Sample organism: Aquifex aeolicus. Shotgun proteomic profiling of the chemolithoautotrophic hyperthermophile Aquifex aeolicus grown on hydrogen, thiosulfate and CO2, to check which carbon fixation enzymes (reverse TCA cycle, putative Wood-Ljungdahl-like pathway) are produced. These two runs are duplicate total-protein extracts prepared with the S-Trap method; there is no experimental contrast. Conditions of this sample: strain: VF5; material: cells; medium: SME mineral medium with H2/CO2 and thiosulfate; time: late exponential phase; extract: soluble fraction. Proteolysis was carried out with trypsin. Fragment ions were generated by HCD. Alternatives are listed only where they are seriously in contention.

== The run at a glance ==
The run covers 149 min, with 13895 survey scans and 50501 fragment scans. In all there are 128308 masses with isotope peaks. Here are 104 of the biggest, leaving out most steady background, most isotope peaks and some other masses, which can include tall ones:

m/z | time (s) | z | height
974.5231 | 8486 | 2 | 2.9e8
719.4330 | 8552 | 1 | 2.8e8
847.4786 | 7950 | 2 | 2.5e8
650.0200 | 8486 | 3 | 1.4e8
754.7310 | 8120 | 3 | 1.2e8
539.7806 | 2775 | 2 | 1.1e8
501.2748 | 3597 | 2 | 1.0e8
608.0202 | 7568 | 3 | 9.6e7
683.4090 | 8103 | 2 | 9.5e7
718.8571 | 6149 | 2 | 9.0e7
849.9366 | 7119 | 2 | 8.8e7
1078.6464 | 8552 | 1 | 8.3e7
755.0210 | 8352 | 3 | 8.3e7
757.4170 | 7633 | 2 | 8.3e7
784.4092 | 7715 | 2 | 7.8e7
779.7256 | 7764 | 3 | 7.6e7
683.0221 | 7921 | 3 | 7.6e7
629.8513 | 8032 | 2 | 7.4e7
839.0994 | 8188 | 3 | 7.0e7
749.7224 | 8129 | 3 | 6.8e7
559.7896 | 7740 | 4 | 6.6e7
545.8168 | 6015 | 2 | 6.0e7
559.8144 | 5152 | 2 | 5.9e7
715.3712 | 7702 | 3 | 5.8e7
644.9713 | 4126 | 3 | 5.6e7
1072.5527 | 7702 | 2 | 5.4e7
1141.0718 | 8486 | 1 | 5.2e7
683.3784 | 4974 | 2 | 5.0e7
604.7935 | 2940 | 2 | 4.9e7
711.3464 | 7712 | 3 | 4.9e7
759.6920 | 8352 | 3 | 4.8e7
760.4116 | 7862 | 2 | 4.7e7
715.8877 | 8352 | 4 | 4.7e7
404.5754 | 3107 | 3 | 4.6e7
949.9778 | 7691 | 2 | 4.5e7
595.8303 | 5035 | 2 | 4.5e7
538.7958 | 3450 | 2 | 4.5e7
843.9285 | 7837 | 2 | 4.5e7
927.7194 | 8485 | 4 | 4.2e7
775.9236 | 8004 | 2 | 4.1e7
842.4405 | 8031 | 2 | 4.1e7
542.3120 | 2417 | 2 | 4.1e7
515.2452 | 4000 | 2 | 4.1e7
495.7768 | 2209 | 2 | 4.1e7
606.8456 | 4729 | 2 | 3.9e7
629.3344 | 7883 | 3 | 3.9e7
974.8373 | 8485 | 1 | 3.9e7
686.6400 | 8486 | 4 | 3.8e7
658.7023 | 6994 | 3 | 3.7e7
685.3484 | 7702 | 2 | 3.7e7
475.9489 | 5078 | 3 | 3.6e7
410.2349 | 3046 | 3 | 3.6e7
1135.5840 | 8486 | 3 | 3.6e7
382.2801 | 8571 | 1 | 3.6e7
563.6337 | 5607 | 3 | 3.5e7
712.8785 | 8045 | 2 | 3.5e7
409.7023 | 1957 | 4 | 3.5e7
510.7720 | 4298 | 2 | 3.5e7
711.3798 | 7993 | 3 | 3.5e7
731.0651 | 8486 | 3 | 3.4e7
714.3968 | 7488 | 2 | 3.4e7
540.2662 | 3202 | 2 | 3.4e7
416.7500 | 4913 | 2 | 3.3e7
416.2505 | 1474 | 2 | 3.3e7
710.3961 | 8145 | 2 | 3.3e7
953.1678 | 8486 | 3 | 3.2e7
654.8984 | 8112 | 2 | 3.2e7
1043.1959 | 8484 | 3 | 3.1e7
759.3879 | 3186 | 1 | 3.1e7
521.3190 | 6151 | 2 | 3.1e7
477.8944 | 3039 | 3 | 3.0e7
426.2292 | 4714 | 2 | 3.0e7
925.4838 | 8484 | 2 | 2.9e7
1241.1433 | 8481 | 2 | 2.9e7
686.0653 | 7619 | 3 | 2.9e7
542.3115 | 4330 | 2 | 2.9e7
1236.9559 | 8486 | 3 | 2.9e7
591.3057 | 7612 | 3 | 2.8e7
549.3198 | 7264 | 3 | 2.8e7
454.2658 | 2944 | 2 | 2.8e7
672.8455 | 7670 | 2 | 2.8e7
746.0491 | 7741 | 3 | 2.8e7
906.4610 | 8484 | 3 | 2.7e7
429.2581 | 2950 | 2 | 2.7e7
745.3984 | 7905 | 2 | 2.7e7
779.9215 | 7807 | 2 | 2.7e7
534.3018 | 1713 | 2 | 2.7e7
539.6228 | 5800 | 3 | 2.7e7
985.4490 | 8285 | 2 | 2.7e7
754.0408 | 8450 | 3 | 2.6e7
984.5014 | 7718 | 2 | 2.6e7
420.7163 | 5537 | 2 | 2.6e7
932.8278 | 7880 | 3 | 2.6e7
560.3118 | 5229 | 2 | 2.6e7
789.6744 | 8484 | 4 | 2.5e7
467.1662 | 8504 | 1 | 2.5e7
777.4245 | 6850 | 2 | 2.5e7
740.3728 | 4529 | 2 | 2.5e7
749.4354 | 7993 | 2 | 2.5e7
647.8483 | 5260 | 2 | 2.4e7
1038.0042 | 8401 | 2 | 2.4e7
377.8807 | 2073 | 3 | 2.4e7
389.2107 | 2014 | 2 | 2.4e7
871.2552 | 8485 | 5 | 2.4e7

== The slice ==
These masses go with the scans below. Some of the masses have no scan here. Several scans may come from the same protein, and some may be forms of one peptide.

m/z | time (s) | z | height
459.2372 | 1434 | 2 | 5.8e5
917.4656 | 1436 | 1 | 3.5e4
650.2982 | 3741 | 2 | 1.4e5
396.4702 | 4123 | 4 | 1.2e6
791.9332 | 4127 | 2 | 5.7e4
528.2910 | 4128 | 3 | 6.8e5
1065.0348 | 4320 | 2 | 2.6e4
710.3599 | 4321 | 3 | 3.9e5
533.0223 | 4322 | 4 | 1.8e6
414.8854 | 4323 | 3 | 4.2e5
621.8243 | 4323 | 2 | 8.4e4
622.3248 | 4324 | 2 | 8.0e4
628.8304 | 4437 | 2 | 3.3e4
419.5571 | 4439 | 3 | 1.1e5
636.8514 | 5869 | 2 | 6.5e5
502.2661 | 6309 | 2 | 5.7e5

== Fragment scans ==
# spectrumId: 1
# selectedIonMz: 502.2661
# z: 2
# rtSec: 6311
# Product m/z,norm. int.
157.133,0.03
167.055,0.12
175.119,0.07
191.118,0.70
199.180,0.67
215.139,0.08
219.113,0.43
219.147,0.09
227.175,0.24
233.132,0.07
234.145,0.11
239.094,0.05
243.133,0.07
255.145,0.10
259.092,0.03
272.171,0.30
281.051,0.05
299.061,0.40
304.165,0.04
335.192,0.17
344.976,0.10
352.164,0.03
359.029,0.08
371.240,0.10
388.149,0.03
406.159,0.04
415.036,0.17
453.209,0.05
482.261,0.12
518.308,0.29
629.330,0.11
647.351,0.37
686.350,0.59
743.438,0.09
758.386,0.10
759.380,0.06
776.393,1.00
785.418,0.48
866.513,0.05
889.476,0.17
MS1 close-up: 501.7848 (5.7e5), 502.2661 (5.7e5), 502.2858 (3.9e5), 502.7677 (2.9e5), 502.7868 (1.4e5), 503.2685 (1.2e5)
Proposed peptide: AFVGFFTSK, probability 99%
Fragment assignments:
m/z 234.145: y(2)
m/z 335.192: y(3)
m/z 482.261: y(4)
m/z 629.330: y(5)
m/z 686.350: y(6)
m/z 785.418: y(7)
m/z 219.113: b(2)
m/z 191.118: a(2)
m/z 304.165: internal-FVG
m/z 352.164: internal-GFF
m/z 453.209: internal-GFFT
Likely co-fragmented peptide: LLEEFVPR, 2+, precursor 501.78. Ions: y(1) 175.119, b(2) 227.175, y(2) 272.171, y(3) 371.240, y(4) 518.308, y(5) 647.351, y(6) 776.393, y(7) 889.476

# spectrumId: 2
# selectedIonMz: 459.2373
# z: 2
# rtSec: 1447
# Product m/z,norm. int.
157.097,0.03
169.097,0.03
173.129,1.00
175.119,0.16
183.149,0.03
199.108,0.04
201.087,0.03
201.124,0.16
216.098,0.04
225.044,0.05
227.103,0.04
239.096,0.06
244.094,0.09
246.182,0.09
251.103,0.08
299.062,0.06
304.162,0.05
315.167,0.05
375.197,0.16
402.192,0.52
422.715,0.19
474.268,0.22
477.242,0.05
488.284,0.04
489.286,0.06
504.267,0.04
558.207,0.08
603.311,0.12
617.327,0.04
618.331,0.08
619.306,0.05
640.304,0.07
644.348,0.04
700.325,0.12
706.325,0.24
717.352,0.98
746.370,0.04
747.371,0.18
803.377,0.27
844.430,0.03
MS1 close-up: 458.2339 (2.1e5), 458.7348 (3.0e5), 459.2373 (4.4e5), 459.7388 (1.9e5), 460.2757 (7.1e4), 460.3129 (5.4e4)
Proposed peptide: SINEVAER, probability 99%
Fragment assignments:
m/z 175.119: y(1)
m/z 304.162: y(2)
m/z 375.197: y(3)
m/z 474.268: y(4)
m/z 603.311: y(5)
m/z 717.352: y(6)
m/z 201.124: b(2)
m/z 315.167: b(3)
m/z 700.325: y(6)-NH3
m/z 173.129: a(2)
m/z 201.087: internal-AE
m/z 216.098: internal-NE-CO
m/z 244.094: internal-NE

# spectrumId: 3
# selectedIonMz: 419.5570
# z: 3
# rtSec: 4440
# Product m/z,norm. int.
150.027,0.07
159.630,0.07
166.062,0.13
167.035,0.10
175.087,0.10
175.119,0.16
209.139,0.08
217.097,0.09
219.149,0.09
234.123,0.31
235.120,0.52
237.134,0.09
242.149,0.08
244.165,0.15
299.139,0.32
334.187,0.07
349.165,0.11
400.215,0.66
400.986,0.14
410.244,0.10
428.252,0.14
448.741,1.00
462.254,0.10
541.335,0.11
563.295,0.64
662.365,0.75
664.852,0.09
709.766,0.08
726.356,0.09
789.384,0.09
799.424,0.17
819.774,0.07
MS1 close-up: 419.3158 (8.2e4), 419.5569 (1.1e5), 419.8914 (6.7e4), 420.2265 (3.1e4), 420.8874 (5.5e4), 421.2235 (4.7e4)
Proposed peptide: NFVPHVTIC[Propionamide]R, probability 90%
Fragment assignments:
m/z 175.119: y(1)
m/z 349.165: y(2)
m/z 175.087: y(2)^2
m/z 563.295: y(4)
m/z 662.365: y(5)
m/z 799.424: y(6)
m/z 400.215: y(6)^2
m/z 448.741: y(7)^2
m/z 234.123: a(2)
m/z 209.139: internal-HV-CO
m/z 235.120: internal-PH
m/z 237.134: internal-HV
m/z 334.187: internal-VPH

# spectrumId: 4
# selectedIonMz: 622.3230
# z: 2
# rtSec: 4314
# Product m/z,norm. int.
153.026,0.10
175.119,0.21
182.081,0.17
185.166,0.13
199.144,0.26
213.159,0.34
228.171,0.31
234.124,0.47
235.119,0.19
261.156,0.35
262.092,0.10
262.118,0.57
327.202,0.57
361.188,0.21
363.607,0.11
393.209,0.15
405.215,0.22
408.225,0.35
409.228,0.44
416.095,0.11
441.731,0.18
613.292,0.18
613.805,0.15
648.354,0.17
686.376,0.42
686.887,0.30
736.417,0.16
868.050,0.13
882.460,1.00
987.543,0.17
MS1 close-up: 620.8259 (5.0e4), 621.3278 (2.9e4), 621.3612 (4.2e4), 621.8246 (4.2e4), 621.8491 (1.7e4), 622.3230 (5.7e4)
Proposed peptide: NFVPHVTIC[Carbamidomethyl]R as its M+1 isotope, probability 99%
Fragment assignments:
m/z 175.119: y(1)
m/z 648.354: y(5)
m/z 393.209: y(6)^2
m/z 882.460: y(7)
m/z 441.731: y(7)^2
m/z 262.118: b(2)
m/z 361.188: b(3)
m/z 234.124: a(2)

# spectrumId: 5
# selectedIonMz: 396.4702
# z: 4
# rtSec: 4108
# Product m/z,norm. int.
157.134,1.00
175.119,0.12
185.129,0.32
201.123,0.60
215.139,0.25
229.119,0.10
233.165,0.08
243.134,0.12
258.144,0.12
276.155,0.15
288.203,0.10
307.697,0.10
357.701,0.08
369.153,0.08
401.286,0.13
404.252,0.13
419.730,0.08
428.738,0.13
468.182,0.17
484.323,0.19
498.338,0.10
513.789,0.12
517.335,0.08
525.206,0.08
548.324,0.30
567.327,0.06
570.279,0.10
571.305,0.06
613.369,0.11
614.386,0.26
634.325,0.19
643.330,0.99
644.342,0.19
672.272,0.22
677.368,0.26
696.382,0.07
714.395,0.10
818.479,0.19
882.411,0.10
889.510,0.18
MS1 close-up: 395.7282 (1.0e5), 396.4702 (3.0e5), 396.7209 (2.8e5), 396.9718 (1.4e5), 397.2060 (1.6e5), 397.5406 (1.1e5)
Proposed peptide: IAIGSDHAGFPLKEK, probability 99%
Fragment assignments:
m/z 276.155: y(2)
m/z 404.252: y(3)
m/z 517.335: y(4)
m/z 614.386: y(5)
m/z 307.697: y(5)^2
m/z 818.479: y(7)
m/z 889.510: y(8)
m/z 513.789: y(9)^2
m/z 571.305: y(10)^2
m/z 643.330: y(12)^2
m/z 185.129: b(2)
m/z 258.144: y(2)-H2O
m/z 634.325: y(12)-H2O^2
m/z 157.134: a(2)

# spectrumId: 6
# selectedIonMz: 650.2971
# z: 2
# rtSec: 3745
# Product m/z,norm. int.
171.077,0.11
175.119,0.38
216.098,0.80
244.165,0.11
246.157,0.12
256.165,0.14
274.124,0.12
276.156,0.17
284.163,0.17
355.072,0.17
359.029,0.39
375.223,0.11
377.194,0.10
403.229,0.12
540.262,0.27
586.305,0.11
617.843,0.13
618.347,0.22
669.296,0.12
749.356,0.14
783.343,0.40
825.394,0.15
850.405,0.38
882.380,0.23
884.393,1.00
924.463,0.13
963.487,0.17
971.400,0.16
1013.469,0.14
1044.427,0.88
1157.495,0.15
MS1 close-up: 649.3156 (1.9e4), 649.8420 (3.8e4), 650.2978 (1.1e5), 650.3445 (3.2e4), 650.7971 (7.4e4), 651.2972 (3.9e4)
Proposed peptide: AALC[Carbamidomethyl]TNEYMAR, probability 99%
Fragment assignments:
m/z 175.119: y(1)
m/z 246.157: y(2)
m/z 377.194: y(3)
m/z 540.262: y(4)
m/z 669.296: y(5)
m/z 783.343: y(6)
m/z 884.393: y(7)
m/z 1044.427: y(8)
m/z 1157.495: y(9)
m/z 256.165: b(3)
m/z 216.098: internal-TN
m/z 274.124: internal-LC[Carbamidomethyl]

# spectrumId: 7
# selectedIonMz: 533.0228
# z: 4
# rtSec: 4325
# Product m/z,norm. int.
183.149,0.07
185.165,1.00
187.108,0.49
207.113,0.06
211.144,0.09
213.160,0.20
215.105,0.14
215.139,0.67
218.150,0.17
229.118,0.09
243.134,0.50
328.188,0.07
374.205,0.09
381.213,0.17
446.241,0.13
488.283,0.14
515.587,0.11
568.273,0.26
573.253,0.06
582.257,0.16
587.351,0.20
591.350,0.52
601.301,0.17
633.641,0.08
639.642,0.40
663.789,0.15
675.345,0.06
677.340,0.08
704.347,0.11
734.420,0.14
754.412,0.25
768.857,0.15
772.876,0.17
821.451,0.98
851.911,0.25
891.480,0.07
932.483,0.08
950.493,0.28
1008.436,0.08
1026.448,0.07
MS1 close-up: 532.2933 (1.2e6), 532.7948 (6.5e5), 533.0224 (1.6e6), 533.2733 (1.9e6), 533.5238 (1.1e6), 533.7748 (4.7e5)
Proposed peptide: VIDVGTHAQESTHYPIYAK, probability 99%
Fragment assignments:
m/z 218.150: y(2)
m/z 381.213: y(3)
m/z 591.350: y(5)
m/z 754.412: y(6)
m/z 891.480: y(7)
m/z 446.241: y(7)^2
m/z 704.347: y(12)^2
m/z 772.876: y(13)^2
m/z 515.587: y(13)^3
m/z 851.911: y(15)^2
m/z 568.273: y(15)^3
m/z 601.301: y(16)^3
m/z 639.642: y(17)^3
m/z 677.340: y(18)^3
m/z 213.160: b(2)
m/z 328.188: b(3)
m/z 185.165: a(2)
m/z 183.149: internal-PI-CO
m/z 211.144: internal-PI
m/z 229.118: internal-ID
m/z 374.205: internal-YPI
Likely co-fragmented peptide: IESFVNNIK, 2+, precursor 532.29. Ions: b(2) 243.134, y(4) 488.283, y(5) 587.351, y(6) 734.420, y(7) 821.451, y(8) 950.493

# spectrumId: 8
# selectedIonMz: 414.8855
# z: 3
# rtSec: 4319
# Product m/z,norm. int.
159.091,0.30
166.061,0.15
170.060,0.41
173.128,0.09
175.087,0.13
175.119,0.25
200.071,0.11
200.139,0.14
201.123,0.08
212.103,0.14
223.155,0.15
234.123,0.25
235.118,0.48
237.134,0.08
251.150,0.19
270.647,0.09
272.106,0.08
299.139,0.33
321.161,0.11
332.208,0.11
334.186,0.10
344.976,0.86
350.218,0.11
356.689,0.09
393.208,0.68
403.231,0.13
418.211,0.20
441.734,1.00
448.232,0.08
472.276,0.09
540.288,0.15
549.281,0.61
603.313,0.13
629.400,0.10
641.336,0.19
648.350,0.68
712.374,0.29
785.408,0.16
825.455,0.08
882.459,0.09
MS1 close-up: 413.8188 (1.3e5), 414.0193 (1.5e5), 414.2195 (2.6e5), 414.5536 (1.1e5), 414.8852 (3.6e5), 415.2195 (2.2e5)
Relative to scan 3, the neutral mass is about 14.01 Da lighter. Recurring here: scan 3's y(1). Shifted by that mass, divided by the ion's charge: that scan's y(4) to 549.281, y(5) to 648.350, y(6) to 785.408, y(6)^2 to 393.208, y(7)^2 to 441.734.
Proposed peptide: NFVPHVTIC[Carbamidomethyl]R, probability 99%
Fragment assignments:
m/z 175.119: y(1)
m/z 448.232: y(3)
m/z 549.281: y(4)
m/z 648.350: y(5)
m/z 785.408: y(6)
m/z 393.208: y(6)^2
m/z 882.459: y(7)
m/z 441.734: y(7)^2
m/z 234.123: a(2)
m/z 173.128: internal-VT-CO
m/z 201.123: internal-VT
m/z 235.118: internal-PH
m/z 237.134: internal-HV
m/z 334.186: internal-VPH

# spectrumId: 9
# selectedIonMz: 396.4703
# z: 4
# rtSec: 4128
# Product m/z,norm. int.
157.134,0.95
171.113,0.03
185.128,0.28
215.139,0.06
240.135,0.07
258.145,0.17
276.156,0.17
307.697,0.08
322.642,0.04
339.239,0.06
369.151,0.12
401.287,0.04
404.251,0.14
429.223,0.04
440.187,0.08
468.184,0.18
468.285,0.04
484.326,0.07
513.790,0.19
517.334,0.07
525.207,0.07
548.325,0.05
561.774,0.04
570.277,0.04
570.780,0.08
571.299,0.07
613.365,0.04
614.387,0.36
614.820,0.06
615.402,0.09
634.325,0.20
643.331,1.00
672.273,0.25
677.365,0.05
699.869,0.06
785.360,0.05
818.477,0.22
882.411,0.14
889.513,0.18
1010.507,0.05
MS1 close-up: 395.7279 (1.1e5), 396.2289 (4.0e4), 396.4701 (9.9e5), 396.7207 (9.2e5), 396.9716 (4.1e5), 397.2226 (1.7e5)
Same precursor as scan 5 and at about the same time. Shared peaks include that scan's y(4), y(5), y(5)^2, y(7), y(8), y(9)^2, y(10)^2 and y(12)^2.
Proposed peptide: IAIGSDHAGFPLKEK, probability 99%
Fragment assignments:
m/z 276.156: y(2)
m/z 404.251: y(3)
m/z 517.334: y(4)
m/z 614.387: y(5)
m/z 307.697: y(5)^2
m/z 818.477: y(7)
m/z 889.513: y(8)
m/z 513.790: y(9)^2
m/z 571.299: y(10)^2
m/z 614.820: y(11)^2
m/z 643.331: y(12)^2
m/z 429.223: y(12)^3
m/z 699.869: y(13)^2
m/z 185.128: b(2)
m/z 258.145: y(2)-H2O
m/z 634.325: y(12)-H2O^2
m/z 157.134: a(2)
m/z 171.113: internal-IG
m/z 339.239: internal-PLK
m/z 468.285: internal-PLKE

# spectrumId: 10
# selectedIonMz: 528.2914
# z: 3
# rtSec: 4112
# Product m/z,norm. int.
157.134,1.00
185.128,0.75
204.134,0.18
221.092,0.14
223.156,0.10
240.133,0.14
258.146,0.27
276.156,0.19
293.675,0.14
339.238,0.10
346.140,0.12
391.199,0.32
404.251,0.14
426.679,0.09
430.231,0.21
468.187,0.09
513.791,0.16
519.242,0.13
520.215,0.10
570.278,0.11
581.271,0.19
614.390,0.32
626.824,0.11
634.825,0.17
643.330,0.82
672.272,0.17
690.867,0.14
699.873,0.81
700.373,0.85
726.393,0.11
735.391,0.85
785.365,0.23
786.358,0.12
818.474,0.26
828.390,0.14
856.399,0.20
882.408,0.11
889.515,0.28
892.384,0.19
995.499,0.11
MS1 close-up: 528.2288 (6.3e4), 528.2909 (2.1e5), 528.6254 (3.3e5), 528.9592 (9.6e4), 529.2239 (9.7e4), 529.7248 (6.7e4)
Same neutral mass as scan 9, in a different charge state and at about the same time. Recurring here: that scan's y(2), y(3), y(5), y(7), y(8), y(9)^2, y(12)^2 and y(13)^2.
Proposed peptide: IAIGSDHAGFPLKEK, probability 99%
Fragment assignments:
m/z 276.156: y(2)
m/z 404.251: y(3)
m/z 614.390: y(5)
m/z 818.474: y(7)
m/z 889.515: y(8)
m/z 513.791: y(9)^2
m/z 643.330: y(12)^2
m/z 699.873: y(13)^2
m/z 735.391: y(14)^2
m/z 185.128: b(2)
m/z 258.146: y(2)-H2O
m/z 690.867: y(13)-H2O^2
m/z 726.393: y(14)-H2O^2
m/z 157.134: a(2)
m/z 339.238: internal-PLK
m/z 700.373: y(13)^2 M+1

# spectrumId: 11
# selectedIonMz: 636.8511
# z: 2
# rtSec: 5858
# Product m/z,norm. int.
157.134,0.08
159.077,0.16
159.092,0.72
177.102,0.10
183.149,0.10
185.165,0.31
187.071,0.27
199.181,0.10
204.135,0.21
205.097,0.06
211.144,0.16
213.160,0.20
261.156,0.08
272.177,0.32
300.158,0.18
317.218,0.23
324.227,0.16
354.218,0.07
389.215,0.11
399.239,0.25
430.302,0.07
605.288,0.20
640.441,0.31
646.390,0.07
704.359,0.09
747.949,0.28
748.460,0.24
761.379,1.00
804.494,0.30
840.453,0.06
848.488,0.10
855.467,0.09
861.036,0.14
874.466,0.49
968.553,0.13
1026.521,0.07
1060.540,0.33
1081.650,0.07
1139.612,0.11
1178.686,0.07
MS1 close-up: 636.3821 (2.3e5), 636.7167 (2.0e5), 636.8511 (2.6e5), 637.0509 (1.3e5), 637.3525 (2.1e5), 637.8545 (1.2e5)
Proposed peptide: VLWIGVSEGANK, probability 99%
Fragment assignments:
m/z 261.156: y(2)
m/z 389.215: y(4)
m/z 605.288: y(6)
m/z 704.359: y(7)
m/z 761.379: y(8)
m/z 874.466: y(9)
m/z 1060.540: y(10)
m/z 213.160: b(2)
m/z 399.239: b(3)
m/z 185.165: a(2)
m/z 159.092: imm W
Likely co-fragmented peptide: GEIIVDRENLKPIIIGK, 3+, precursor 636.38. Ions: b(2) 187.071, y(2) 204.135, b(3) 300.158, y(3) 317.218, y(4) 430.302, y(6) 640.441, b(9) 1026.521, b(10) 1139.612

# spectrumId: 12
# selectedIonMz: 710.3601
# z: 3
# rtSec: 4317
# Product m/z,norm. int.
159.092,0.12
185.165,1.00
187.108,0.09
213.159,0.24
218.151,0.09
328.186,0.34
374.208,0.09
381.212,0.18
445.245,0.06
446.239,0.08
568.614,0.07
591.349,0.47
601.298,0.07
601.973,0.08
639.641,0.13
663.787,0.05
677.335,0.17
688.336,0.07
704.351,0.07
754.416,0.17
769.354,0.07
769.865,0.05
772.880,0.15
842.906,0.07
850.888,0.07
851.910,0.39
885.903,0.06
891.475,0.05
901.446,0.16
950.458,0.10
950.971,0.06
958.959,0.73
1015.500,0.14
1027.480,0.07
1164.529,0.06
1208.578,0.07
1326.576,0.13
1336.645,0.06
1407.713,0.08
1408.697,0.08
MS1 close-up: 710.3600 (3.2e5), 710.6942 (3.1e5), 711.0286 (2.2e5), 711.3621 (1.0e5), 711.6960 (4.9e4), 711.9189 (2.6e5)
The same neutral mass as scan 7, at another charge and at about the same time. The peaks in common include scan 7's y(7), y(7)^2, y(12)^2, y(13)^2, y(15)^2, y(16)^3, y(17)^3 and y(18)^3.
Proposed peptide: VIDVGTHAQESTHYPIYAK, probability 99%
Fragment assignments:
m/z 218.151: y(2)
m/z 381.212: y(3)
m/z 591.349: y(5)
m/z 754.416: y(6)
m/z 891.475: y(7)
m/z 446.239: y(7)^2
m/z 1208.578: y(10)
m/z 1336.645: y(11)
m/z 704.351: y(12)^2
m/z 772.880: y(13)^2
m/z 851.910: y(15)^2
m/z 901.446: y(16)^2
m/z 601.298: y(16)^3
m/z 958.959: y(17)^2
m/z 639.641: y(17)^3
m/z 1015.500: y(18)^2
m/z 677.335: y(18)^3
m/z 213.159: b(2)
m/z 328.186: b(3)
m/z 688.336: b(13)^2
m/z 769.865: b(14)^2
m/z 842.906: y(15)-H2O^2
m/z 950.458: y(17)-NH3^2
m/z 185.165: a(2)
m/z 374.208: internal-YPI
m/z 445.245: internal-PIYA

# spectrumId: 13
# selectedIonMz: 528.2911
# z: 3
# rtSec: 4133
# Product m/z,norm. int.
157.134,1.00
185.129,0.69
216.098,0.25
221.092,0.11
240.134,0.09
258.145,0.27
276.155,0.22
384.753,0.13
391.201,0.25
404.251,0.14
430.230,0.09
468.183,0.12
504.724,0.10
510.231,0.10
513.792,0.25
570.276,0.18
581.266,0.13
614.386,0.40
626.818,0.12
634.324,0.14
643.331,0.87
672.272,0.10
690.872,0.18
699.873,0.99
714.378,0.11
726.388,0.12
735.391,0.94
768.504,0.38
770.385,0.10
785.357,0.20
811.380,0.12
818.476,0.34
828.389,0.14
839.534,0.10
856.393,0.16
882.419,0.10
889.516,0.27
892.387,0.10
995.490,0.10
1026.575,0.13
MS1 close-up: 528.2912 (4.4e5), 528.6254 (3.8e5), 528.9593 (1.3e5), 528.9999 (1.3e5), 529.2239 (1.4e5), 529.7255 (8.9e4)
The same neutral mass as scan 5, in a different charge state and at about the same time. Shared peaks include that scan's b(2), y(2), y(3), y(5), y(7), y(8), y(9)^2 and y(12)^2.
Proposed peptide: IAIGSDHAGFPLKEK, probability 99%
Fragment assignments:
m/z 276.155: y(2)
m/z 404.251: y(3)
m/z 614.386: y(5)
m/z 818.476: y(7)
m/z 889.516: y(8)
m/z 1026.575: y(9)
m/z 513.792: y(9)^2
m/z 643.331: y(12)^2
m/z 699.873: y(13)^2
m/z 735.391: y(14)^2
m/z 185.129: b(2)
m/z 258.145: y(2)-H2O
m/z 634.324: y(12)-H2O^2
m/z 690.872: y(13)-H2O^2
m/z 726.388: y(14)-H2O^2
m/z 157.134: a(2)

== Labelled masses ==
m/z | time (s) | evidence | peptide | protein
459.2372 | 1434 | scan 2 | SINEVAER | aq_768
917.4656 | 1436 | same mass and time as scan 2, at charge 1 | SINEVAER | aq_768
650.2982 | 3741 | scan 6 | AALC[Carbamidomethyl]TNEYMAR | rpiB
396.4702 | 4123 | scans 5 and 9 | IAIGSDHAGFPLKEK | rpiB
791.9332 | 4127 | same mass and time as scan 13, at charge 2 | IAIGSDHAGFPLKEK | rpiB
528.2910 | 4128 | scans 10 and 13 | IAIGSDHAGFPLKEK | rpiB
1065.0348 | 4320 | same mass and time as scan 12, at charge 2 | VIDVGTHAQESTHYPIYAK | rpiB
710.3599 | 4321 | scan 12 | VIDVGTHAQESTHYPIYAK | rpiB
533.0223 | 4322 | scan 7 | VIDVGTHAQESTHYPIYAK | rpiB
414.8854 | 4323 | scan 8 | NFVPHVTIC[Carbamidomethyl]R | aq_768
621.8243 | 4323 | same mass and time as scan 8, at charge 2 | NFVPHVTIC[Carbamidomethyl]R | aq_768
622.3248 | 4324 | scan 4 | NFVPHVTIC[Carbamidomethyl]R as its M+1 isotope | aq_768
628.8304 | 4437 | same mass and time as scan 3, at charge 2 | NFVPHVTIC[Propionamide]R | aq_768
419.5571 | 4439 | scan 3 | NFVPHVTIC[Propionamide]R | aq_768
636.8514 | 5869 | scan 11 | VLWIGVSEGANK | aq_768
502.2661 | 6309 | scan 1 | AFVGFFTSK | aq_768

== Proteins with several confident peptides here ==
- Scans 1, 2, 3, 4, 8 and 11: 4 peptides of RNA 2',3'-cyclic phosphodiesterase (aq_768, O66967). These scans cover residues 6-22, 91-102 and 126-135 of its 188 residues.
- Scans 5, 6, 7, 9, 10, 12 and 13: 3 peptides of Ribose 5-phosphate isomerase B (rpiB, O67211). These scans cover residues 3-17, 29-47 and 83-93 of its 154 residues.